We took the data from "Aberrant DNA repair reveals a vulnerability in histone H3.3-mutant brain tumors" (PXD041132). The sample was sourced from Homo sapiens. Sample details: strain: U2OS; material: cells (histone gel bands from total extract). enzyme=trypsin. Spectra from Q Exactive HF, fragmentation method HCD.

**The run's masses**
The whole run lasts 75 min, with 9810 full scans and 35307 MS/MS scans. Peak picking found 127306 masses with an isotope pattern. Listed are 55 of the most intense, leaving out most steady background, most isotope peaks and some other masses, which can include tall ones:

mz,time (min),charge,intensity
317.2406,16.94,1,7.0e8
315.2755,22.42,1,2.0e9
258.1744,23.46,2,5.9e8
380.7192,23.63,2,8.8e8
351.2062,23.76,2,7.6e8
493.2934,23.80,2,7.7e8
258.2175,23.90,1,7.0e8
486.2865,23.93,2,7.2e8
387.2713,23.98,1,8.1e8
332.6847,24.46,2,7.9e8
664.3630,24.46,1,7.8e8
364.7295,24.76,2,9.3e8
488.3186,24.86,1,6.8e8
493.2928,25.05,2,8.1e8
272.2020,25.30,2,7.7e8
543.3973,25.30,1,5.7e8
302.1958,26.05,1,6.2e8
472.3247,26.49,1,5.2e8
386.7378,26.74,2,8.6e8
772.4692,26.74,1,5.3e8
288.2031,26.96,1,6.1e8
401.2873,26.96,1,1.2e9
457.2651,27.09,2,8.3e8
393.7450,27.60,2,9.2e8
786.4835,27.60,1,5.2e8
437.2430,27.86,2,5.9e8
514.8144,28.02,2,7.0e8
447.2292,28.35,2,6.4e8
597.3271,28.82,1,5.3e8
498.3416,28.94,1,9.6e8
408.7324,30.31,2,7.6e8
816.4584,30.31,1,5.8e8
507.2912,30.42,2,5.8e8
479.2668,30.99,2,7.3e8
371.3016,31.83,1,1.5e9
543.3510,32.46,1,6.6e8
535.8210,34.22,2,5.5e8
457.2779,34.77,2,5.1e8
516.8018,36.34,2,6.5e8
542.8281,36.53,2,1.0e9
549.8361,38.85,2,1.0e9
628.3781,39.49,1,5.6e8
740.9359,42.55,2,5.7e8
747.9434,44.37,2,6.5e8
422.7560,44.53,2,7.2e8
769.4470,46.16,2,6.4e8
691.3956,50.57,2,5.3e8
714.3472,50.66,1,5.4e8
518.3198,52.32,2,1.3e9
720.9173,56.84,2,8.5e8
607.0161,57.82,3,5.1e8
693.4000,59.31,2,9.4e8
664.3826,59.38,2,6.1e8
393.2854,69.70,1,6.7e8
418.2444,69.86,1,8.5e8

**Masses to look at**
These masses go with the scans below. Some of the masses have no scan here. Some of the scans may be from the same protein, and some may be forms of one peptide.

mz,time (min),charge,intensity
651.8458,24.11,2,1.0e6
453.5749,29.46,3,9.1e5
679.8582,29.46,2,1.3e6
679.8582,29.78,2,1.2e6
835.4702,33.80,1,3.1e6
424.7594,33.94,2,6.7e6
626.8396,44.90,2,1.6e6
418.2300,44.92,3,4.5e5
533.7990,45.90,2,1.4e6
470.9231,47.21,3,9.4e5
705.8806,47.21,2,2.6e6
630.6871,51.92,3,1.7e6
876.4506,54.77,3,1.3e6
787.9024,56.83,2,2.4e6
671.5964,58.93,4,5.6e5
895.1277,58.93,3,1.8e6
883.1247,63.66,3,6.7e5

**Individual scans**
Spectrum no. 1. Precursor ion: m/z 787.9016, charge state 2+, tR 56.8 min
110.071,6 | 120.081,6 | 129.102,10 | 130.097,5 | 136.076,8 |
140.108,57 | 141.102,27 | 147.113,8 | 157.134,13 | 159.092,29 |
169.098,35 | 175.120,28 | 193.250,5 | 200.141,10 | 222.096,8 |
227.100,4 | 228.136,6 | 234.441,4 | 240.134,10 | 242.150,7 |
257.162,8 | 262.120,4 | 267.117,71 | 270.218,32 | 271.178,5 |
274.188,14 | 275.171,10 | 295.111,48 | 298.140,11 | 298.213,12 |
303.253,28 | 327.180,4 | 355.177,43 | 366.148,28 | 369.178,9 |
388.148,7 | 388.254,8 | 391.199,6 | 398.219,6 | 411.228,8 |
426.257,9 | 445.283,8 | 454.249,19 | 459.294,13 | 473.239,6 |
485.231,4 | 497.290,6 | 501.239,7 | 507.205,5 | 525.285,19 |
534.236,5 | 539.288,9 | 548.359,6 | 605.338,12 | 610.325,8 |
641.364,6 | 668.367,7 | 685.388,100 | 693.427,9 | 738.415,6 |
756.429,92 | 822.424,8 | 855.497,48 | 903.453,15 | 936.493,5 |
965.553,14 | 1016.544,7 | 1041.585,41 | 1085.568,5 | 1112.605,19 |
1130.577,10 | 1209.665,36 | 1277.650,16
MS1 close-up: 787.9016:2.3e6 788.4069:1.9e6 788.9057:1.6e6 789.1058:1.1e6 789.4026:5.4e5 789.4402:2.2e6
Fragment assignments:
y6	685.388
y7	756.429
a2	267.117
b2	295.111
y8	855.497
int PAW	355.177
y9	1041.585
y11	1209.665
int AP	169.098
W immonium	159.092
b3	366.148
int AP-28	141.102
y10	1112.605
int PAWVA	525.285
y4	459.294
y11^2	605.338
int APE	298.140
y2	275.171
y1-18	129.102
int APA	240.134
int APEA	369.178
Y immonium	136.076
y3	388.254
y1	147.113
y2-18	257.162
y6-17	668.367
int LQ	242.150
y7-18	738.415
b5	534.236
Call: MYAPAWVAPEALQK
Match probability: 0.90

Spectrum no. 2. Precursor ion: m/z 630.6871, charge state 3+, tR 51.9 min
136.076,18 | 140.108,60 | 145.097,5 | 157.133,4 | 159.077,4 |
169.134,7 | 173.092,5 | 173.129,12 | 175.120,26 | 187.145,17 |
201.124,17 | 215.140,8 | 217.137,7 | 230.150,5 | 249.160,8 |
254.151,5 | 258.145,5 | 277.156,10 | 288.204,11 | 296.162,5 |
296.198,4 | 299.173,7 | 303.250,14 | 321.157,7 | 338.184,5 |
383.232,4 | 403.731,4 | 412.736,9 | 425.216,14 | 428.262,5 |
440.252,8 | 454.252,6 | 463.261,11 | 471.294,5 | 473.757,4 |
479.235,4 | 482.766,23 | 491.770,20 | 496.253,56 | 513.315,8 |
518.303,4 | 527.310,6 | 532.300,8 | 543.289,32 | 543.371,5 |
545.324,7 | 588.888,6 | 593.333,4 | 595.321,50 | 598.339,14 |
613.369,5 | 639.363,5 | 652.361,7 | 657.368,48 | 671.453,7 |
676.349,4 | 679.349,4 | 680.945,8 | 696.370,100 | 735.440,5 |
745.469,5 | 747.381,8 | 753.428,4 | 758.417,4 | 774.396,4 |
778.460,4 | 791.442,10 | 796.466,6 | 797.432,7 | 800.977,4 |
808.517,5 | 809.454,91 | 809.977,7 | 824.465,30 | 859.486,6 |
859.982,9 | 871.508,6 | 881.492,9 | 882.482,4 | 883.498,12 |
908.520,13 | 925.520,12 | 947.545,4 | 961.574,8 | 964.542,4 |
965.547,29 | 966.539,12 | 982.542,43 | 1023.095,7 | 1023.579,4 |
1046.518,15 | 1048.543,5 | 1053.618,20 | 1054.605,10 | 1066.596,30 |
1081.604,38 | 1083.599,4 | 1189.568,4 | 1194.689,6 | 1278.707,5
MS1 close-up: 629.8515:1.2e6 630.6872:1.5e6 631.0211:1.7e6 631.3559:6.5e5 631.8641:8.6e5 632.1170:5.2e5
Fragment assignments:
y6	696.370
y7	809.454
y4	496.253
y5	595.321
b9	982.542
b10	1081.604
b5	543.289
b7	824.465
y10	1066.596
y9	965.547
y1	175.120
b9-18^2	482.766
b9^2	491.770
Y immonium	136.076
int LT-28	187.145
int TV	201.124
y3	425.216
y8	908.520
b8	925.520
int TV-28	173.129
b8^2	463.261
y7-18	791.442
b7^2	412.736
y15^2 isotope	859.982
b10-18^2	532.300
int LT	215.140
int PK(prop)TG	440.252
y2-17	321.157
a7	796.466
b11	1194.689
y15^2	859.486
b8-18^2	454.252
int TGV	258.145
y2	338.184
b4	428.262
a2	145.097
b2	173.092
b3-18	254.151
b12-18^2	639.363
b12-17	1278.707
int TG	159.077
b7-18^2	403.731
int PK(prop)T	383.232
y6-17	679.349
Call: ATVRDPK(prop)TGVLTVASYR
Match probability: 0.90

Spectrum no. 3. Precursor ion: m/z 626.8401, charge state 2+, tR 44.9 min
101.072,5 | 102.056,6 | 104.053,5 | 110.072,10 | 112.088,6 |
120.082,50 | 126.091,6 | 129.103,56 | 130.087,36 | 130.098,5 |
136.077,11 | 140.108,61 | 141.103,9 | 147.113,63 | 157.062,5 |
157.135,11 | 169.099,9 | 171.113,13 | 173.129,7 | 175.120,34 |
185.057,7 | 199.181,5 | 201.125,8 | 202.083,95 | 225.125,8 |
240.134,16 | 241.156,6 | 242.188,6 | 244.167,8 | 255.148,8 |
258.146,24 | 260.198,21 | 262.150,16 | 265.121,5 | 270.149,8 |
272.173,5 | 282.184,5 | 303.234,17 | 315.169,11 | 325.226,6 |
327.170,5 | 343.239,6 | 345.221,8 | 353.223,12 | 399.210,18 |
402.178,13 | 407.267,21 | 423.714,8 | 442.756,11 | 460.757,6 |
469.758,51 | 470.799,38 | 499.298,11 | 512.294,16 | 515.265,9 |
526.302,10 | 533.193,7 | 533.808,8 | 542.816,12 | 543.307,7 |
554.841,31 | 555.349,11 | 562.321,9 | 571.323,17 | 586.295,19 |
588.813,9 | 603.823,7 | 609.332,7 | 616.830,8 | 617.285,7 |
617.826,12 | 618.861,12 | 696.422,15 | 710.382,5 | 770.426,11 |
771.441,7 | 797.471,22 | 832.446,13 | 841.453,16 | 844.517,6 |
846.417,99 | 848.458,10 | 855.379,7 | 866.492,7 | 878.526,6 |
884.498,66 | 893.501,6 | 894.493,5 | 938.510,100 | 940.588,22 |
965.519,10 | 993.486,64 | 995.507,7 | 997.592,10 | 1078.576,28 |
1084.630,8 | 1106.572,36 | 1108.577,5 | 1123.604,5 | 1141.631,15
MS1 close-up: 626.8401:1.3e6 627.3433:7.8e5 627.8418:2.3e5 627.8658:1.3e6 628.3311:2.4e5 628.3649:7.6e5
Fragment assignments:
b7	846.417
b8	993.486
y1	147.113
y1-18	129.103
F immonium	120.082
b9	1106.572
y1-17	130.087
a9	1078.576
y2	260.198
y3	407.267
y8	965.519
b7^2	423.714
y5	609.332
b4	543.307
R-17 immonium	112.088
y2-18	242.188
y6	710.382
y7	894.493
M immonium	104.053
Call: MRAK(prop)TSDFLK
Match probability: 0.90

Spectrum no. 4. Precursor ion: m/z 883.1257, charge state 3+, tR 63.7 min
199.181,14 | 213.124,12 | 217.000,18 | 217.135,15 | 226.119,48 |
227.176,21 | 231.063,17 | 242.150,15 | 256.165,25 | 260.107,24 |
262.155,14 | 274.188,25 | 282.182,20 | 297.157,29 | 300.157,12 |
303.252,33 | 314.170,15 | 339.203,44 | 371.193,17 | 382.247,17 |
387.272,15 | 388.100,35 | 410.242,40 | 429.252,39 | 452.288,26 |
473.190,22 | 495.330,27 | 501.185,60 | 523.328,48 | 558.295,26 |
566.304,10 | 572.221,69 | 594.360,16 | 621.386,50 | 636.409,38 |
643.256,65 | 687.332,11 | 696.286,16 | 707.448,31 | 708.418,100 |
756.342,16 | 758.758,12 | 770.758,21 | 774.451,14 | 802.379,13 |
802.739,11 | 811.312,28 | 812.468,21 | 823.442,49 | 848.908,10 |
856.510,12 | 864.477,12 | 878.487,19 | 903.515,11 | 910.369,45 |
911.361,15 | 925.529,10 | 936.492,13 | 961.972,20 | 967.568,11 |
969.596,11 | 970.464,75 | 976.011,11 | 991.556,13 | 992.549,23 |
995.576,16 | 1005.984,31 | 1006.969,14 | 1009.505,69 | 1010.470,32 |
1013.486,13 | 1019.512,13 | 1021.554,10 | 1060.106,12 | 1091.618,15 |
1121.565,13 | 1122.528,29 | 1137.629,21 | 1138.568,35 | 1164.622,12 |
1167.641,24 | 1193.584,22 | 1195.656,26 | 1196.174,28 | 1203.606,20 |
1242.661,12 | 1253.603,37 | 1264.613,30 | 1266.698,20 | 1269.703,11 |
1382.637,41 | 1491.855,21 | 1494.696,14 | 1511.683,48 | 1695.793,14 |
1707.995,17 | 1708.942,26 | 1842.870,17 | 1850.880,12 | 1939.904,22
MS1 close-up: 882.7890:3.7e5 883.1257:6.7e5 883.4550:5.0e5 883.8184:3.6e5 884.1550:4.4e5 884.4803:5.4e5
Fragment assignments:
y6	708.418
y15^2	970.464
y5	621.386
y7	823.442
y12	1511.683
b5	523.328
int PQL	339.203
y11	1382.637
b4	410.242
int PFK(prop)	429.252
b6	636.409
y10	1253.603
y9	1138.568
y16^2	1005.984
b7	707.448
b3	297.157
a5	495.330
int PQLL	452.288
int PFK(prop)E	558.295
y2	274.188
y15	1939.904
int IAP	282.182
a4	382.247
y14	1842.870
y12^2	756.342
y3	387.272
y13	1695.793
b17^2	1013.486
int PFK(prop)EE	687.332
Call: APQLLIAPFK(prop)EEDEWDSPHIVR isolated at M+1
Match probability: 0.90

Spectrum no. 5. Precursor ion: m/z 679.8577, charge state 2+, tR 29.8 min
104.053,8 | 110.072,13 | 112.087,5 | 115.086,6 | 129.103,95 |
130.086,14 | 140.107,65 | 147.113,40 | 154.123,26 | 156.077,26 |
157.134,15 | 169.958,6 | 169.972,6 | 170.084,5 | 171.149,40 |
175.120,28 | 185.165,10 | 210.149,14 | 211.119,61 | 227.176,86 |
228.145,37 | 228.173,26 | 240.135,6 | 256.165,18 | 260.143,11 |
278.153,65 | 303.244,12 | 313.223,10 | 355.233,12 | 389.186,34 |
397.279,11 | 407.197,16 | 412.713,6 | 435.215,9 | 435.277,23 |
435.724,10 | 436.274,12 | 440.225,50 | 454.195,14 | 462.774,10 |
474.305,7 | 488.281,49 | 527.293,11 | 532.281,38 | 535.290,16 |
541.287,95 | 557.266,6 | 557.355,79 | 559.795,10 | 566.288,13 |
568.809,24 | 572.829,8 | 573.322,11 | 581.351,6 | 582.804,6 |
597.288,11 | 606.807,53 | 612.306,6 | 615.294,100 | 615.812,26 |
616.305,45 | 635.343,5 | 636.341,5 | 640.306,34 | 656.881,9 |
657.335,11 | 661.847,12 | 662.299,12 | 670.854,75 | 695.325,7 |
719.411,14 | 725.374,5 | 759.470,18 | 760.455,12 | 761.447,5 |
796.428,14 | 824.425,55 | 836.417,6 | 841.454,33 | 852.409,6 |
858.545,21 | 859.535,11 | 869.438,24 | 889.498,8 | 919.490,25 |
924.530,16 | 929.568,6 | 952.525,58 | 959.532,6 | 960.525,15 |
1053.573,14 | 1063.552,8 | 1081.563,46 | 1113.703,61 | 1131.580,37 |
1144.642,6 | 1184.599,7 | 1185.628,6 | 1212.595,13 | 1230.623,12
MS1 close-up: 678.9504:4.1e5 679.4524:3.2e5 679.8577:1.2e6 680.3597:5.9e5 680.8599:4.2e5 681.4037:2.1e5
Fragment assignments:
b9^2	541.287
y1-18	129.103
precursor-18^2	670.854
y2	278.153
b2-17	211.119
b8	952.525
b7	824.425
b10^2	606.807
b4	440.225
b9	1081.563
y1	147.113
b9-18^2	532.281
b2	228.145
y9	1131.580
b6	640.306
y3-18	389.186
y7	919.490
y3	407.197
a8	924.530
y4	535.290
y1-17	130.086
a9	1053.573
a7	796.428
y5	719.411
y9^2	566.288
b10	1212.595
int PDAEK(prop)	597.288
y2-18	260.143
b9-18	1063.552
M immonium	104.053
b7^2	412.713
a6	612.306
R-17 immonium	112.087
y10-18^2	635.343
Call: ARPDAEK(prop)KEMK
Match probability: 0.90

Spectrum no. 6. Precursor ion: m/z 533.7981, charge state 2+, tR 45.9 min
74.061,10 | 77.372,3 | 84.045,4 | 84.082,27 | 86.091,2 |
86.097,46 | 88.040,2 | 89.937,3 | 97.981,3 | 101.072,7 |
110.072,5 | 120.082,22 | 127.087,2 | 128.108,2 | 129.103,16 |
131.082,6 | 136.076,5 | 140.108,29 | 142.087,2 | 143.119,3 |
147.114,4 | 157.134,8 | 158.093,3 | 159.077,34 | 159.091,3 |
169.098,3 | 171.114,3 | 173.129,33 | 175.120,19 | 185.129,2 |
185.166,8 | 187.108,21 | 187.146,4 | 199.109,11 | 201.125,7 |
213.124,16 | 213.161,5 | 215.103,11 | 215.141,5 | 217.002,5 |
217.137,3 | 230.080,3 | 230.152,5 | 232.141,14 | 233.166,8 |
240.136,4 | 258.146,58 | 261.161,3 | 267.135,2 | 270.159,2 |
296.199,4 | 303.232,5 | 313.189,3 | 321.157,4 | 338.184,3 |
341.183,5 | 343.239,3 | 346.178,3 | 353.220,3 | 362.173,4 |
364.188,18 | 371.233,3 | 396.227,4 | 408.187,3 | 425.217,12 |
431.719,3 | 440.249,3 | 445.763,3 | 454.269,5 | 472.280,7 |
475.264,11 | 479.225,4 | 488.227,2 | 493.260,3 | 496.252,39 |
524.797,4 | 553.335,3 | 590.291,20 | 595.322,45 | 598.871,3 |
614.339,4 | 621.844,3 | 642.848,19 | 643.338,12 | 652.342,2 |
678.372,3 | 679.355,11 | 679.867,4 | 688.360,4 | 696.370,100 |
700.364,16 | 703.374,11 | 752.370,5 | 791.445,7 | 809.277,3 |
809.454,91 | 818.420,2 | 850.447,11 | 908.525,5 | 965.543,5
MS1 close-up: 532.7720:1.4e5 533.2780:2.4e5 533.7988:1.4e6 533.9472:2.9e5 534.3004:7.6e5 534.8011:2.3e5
Against scan 2, the neutral mass is about 823.46 Da lighter. Recurring here: scan 2's y2, y3, y4, y5, y6, y7, y8 and y9. Moved by the same mass: that scan's b10 to 258.146 (b3 here), b11 to 371.233 (b4 here).
Fragment assignments:
y6	696.370
y7	809.454
b3	258.146
L/I immonium	86.097
y5	595.322
y4	496.252
b2	159.077
int TV-28	173.129
y1	175.120
y3	425.217
a1	74.061
int VL-28	185.166
int TV	201.125
y7-18	791.445
b5	472.280
a2	131.082
y8	908.525
b5-18	454.269
y9	965.543
Y immonium	136.076
int VL	213.161
int LT	215.141
a3	230.152
int LT-28	187.146
b3-18	240.136
y7-18^2	396.227
precursor-18^2	524.797
y4-17	479.225
y2-17	321.157
y3-17	408.187
y1-17	158.093
b4-18	353.220
y8-18^2	445.763
int VA	171.114
b4	371.233
int VA-28	143.119
b6-18	553.335
y2	338.184
Call: TGVLTVASYR
Match probability: 0.99

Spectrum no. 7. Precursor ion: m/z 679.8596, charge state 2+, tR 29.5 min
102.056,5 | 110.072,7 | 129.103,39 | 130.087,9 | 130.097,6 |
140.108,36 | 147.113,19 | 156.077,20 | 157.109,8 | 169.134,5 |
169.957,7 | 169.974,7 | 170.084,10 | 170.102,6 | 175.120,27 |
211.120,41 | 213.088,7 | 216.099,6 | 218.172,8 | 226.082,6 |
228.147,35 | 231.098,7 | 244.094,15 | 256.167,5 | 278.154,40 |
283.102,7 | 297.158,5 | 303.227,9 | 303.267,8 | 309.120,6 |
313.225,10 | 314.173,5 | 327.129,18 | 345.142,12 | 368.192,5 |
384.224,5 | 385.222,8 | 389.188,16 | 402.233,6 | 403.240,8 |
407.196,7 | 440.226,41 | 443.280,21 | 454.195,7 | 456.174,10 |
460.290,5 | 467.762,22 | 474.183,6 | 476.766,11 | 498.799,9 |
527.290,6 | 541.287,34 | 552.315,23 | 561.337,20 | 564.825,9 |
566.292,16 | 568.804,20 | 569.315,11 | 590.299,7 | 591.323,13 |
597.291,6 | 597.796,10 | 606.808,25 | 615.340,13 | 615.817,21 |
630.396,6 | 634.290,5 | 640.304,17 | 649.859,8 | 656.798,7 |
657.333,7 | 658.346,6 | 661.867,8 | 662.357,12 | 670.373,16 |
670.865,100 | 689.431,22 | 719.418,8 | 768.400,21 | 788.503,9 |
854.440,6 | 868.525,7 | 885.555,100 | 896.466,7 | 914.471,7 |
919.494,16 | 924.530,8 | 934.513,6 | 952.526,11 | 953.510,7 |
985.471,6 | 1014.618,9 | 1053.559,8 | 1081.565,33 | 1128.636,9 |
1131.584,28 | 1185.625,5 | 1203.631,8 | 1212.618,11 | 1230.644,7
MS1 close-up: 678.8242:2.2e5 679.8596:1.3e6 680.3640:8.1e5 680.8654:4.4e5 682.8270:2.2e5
Same precursor as scan 5 and at about the same time. A modification may sit on another residue here, which would move the fragments between the two sites. Recurring here: scan 5's b10^2, y1, y2, y3, y5, y7, y9 and y9^2.
Fragment assignments:
precursor-18^2	670.865
b4	440.226
b2-17	211.120
y2	278.154
y1-18	129.103
b2	228.147
b9^2	541.287
b9	1081.565
y9	1131.584
b10^2	606.808
b8-18^2	467.762
b7	768.400
y1	147.113
b6	640.304
y7	919.494
y3-18	389.188
y9^2	566.292
y4	591.323
b10	1212.618
b8	952.526
b8^2	476.766
int KK(prop)	313.225
b10-18^2	597.796
y1-17	130.087
y5	719.418
a8	924.530
int PD	213.088
y3	407.196
b8-18	934.513
int K(prop)E	314.173
E immonium	102.056
Call: ARPDAEKK(prop)EMK
Match probability: 0.90

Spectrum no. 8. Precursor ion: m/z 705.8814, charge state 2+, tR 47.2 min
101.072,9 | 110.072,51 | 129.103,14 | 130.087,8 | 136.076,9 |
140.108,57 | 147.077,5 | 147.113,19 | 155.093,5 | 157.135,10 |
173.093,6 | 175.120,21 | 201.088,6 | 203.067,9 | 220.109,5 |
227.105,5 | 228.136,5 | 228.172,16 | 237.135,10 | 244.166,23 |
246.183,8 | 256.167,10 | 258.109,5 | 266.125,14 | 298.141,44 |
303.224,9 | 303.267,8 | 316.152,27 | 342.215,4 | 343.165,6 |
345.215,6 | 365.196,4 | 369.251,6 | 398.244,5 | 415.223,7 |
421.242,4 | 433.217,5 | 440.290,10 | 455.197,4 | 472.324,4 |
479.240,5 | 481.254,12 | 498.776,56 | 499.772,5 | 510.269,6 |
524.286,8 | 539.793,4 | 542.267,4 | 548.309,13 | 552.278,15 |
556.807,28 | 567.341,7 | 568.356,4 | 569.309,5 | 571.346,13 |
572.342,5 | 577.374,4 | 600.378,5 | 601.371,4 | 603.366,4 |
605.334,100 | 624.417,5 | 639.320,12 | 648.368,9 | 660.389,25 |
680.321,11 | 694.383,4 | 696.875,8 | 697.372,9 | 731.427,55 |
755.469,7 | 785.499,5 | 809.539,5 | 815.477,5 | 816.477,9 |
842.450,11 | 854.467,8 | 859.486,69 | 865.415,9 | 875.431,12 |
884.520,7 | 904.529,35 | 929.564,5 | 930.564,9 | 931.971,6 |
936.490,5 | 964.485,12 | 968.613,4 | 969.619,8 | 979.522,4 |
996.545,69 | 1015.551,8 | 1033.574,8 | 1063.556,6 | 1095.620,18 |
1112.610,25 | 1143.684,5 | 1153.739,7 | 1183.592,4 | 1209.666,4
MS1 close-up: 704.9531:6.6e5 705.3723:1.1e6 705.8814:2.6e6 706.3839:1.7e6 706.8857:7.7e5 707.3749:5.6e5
Fragment assignments:
y8	996.545
y7	859.486
y8^2	498.776
y6	731.427
H immonium	110.072
b3-18	298.141
b3	316.152
y5	660.389
y1	175.120
y9	1095.620
b5	552.278
int HQ	266.125
y9^2	548.309
int VH	237.135
y11^2	648.368
precursor-17^2	697.372
b2	203.067
Q immonium	101.072
precursor-18^2	696.875
a5	524.286
b4	415.223
y9-17^2	539.793
y3	472.324
y2-17	342.215
int VHQ	365.196
y4	603.366
y8-17	979.522
Call: DSIVHQAGMLK(prop)R
Match probability: 0.90

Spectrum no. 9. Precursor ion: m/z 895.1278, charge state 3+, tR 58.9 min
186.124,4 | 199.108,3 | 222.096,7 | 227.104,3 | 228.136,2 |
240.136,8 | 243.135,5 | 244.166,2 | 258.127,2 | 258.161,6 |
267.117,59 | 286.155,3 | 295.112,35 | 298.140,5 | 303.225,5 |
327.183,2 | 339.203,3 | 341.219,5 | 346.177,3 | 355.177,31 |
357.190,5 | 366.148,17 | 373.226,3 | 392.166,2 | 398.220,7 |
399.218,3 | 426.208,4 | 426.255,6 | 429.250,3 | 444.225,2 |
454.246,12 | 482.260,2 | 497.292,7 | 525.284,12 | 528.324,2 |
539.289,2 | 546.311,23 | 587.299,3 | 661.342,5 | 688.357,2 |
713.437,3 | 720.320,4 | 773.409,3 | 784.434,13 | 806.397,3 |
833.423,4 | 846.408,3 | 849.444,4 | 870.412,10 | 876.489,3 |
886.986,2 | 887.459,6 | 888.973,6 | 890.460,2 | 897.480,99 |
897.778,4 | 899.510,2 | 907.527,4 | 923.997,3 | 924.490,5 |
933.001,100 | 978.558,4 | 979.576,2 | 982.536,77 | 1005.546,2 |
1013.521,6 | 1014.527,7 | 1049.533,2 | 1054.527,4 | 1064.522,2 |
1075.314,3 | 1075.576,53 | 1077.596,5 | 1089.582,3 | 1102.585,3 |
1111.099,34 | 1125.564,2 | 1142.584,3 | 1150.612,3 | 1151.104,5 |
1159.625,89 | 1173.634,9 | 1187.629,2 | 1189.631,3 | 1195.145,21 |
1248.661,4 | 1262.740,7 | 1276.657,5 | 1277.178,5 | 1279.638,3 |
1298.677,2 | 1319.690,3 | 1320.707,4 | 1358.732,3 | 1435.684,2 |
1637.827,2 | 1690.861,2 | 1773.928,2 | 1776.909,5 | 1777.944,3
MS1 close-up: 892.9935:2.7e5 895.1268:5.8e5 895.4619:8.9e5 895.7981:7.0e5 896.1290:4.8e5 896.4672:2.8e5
Compared with scan 1, this peptide measures about 1108.57 Da heavier. Shared peaks include scan 1's b2 and b3. Moved by the same mass, divided by the ion's charge: scan 1's y11^2 to 1159.625 (y19^2 here).
Fragment assignments:
y15^2	933.001
y14^2	897.480
y19^2	1159.625
y16^2	982.536
a2	267.117
y17^2	1075.576
b2	295.112
y18^2	1111.099
int PAW	355.177
y4	546.311
y20^2	1195.145
b3	366.148
y12^2	784.434
int PAWV	454.246
int PAWVA	525.284
y7-17	870.412
int APA	240.136
y14-17^2	888.973
int WV-28	258.161
y5	661.342
int APE	298.140
y15-17^2	924.490
y14-17	1776.909
y19-17^2	1151.104
y21^2	1276.657
y8-17	1054.527
b6	720.320
y15-18^2	923.997
int WV	286.155
y19-18^2	1150.612
y18-17^2	1102.585
int PE	227.104
int PE-28	199.108
int AW	258.127
y7^2	444.225
b15-17^2	890.460
Call: MYAPAWVAPEALQK(prop)K(prop)PEDTNRR
Match probability: 0.85

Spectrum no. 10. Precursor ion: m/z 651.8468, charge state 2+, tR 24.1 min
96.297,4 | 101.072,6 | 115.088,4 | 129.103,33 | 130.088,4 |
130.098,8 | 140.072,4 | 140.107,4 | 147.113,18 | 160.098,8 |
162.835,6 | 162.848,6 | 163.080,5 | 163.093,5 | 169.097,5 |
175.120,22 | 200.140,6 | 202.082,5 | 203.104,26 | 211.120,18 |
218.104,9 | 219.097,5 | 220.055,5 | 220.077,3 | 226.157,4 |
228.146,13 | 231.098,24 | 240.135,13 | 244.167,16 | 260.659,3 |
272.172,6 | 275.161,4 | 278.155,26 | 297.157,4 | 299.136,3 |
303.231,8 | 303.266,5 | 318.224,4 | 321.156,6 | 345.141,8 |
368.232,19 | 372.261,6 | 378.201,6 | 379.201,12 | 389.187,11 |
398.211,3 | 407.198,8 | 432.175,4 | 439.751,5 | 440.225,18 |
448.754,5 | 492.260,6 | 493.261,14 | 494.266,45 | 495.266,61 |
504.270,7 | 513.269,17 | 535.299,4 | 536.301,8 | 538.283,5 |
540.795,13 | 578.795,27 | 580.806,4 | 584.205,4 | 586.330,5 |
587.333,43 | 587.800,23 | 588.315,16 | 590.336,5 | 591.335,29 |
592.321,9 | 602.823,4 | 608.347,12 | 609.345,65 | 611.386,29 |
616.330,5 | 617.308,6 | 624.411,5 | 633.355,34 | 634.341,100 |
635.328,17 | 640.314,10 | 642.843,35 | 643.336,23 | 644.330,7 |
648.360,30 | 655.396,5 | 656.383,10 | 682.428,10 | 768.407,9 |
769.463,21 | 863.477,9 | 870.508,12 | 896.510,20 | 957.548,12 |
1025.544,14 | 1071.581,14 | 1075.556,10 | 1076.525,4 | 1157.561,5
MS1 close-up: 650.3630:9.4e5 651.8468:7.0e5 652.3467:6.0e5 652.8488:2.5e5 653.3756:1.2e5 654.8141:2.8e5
Against scan 5, the neutral mass is about 56.02 Da lighter. Recurring here: that scan's b2, b4, b6, y1, y2, y3 and y4. Shifted by that mass, divided by the ion's charge: scan 5's b7 to 768.407, b8 to 896.510, b9 to 1025.544, b9^2 to 513.269, b10^2 to 578.795.
Fragment assignments:
precursor-18^2	642.843
y1-18	129.103
b10^2	578.795
y2	278.155
precursor-17^2	643.336
b8	896.510
b4	440.225
b2-17	211.120
y1	147.113
b9^2	513.269
b9	1025.544
b5-18	493.261
b2	228.146
y3-18	389.187
b6	640.314
y9	1075.556
b7	768.407
y7	863.477
y3	407.198
b9-18^2	504.270
y10^2	616.330
y9^2	538.283
b8^2	448.754
b8-18^2	439.751
y1-17	130.088
y4	535.299
Call: ARPDAEKKEMK
Match probability: 0.99

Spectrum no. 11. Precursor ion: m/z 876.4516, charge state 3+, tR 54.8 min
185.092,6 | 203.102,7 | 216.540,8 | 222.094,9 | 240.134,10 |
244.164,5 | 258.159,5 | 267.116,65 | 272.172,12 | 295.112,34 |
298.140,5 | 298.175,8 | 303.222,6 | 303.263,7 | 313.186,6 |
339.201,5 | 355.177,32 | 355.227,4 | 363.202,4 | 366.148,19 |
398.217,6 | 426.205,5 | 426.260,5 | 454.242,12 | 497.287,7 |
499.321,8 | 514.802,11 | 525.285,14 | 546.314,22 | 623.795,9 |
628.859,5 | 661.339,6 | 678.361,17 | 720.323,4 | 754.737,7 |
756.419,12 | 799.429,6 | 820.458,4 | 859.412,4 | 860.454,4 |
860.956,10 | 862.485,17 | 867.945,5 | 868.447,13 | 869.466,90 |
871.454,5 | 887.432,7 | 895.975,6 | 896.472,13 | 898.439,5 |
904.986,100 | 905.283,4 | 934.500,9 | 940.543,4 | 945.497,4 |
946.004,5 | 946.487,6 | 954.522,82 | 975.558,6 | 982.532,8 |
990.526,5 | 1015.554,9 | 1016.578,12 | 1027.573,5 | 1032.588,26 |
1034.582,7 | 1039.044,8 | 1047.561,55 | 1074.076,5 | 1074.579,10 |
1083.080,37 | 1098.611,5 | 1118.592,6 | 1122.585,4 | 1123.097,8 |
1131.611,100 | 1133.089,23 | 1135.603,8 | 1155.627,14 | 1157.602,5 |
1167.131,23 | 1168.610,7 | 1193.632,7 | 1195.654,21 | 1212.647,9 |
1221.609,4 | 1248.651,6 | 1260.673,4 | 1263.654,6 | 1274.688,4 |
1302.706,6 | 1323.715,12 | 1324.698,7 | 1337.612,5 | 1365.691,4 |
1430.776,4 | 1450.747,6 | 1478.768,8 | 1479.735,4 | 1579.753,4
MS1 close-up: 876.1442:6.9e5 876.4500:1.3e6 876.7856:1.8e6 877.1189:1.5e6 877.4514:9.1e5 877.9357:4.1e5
Against scan 9, the neutral mass is about 56.03 Da lighter. The peaks in common include that scan's b2, b3, b6, y4 and y5. Shifted by that mass, divided by the ion's charge: scan 9's y12^2 to 756.419, y14^2 to 869.466, y15^2 to 904.986, y16^2 to 954.522, y17^2 to 1047.561.
Fragment assignments:
y15^2	904.986
y19^2	1131.611
y14^2	869.466
y16^2	954.522
a2	267.116
y17^2	1047.561
y18^2	1083.080
b2	295.112
int PAW	355.177
y20^2	1167.131
y4	546.314
b3	366.148
int PAWVA	525.285
y15-17^2	896.472
y12^2	756.419
y14-17^2	860.956
y18-18^2 isotope	1074.579
int APA	240.134
y19-17^2	1123.097
y17-17^2	1039.044
y19^3	754.737
y7	887.432
y5	661.339
y15-18^2	895.975
int QK(prop)	313.186
y21^2	1248.651
y16-17^2	946.004
int APE	298.140
y18-18^2	1074.076
b6	720.323
y14-18^2	860.454
Call: MYAPAWVAPEALQK(prop)KPEDTNRR
Match probability: 0.55
Could also be: MYAPAWVAPEALQKK(prop)PEDTNRR (confidence 0.35)
Positional isomers that this scan does not fully resolve.

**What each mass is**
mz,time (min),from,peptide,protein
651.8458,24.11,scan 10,ARPDAEKKEMK,ARPC2
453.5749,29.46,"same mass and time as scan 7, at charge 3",ARPDAEKK(prop)EMK,ARPC2
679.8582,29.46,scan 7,ARPDAEKK(prop)EMK,ARPC2
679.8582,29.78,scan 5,ARPDAEK(prop)KEMK,ARPC2
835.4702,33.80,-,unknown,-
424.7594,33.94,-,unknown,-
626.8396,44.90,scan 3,MRAK(prop)TSDFLK,ARPC2
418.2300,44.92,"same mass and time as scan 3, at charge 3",MRAK(prop)TSDFLK,ARPC2
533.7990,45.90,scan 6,TGVLTVASYR,P4HA2
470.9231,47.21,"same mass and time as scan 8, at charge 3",DSIVHQAGMLK(prop)R,ARPC2
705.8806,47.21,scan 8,DSIVHQAGMLK(prop)R,ARPC2
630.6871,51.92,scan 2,ATVRDPK(prop)TGVLTVASYR,P4HA2
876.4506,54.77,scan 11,MYAPAWVAPEALQK(prop)KPEDTNRR (site uncertain),ILK
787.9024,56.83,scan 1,MYAPAWVAPEALQK,ILK
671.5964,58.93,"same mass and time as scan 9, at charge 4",MYAPAWVAPEALQK(prop)K(prop)PEDTNRR,ILK
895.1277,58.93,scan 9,MYAPAWVAPEALQK(prop)K(prop)PEDTNRR,ILK
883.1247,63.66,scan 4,APQLLIAPFK(prop)EEDEWDSPHIVR isolated at M+1,P4HA2

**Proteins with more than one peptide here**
- Scans 1, 9 and 11: 2 peptides of Scaffold protein ILK (ILK, Q13418). These scans cover residues 350-371 of its 452 residues.
- Scans 2, 4 and 6: 3 peptides of Prolyl 4-hydroxylase subunit alpha-2 (P4HA2, O15460). These scans cover residues 319-340 and 364-380 of its 535 residues.
- Scans 3, 5, 7, 8 and 10: 3 peptides of Actin-related protein 2/3 complex subunit 2 (ARPC2, O15144). These scans cover residues 107-118, 266-275 and 280-290 of its 300 residues.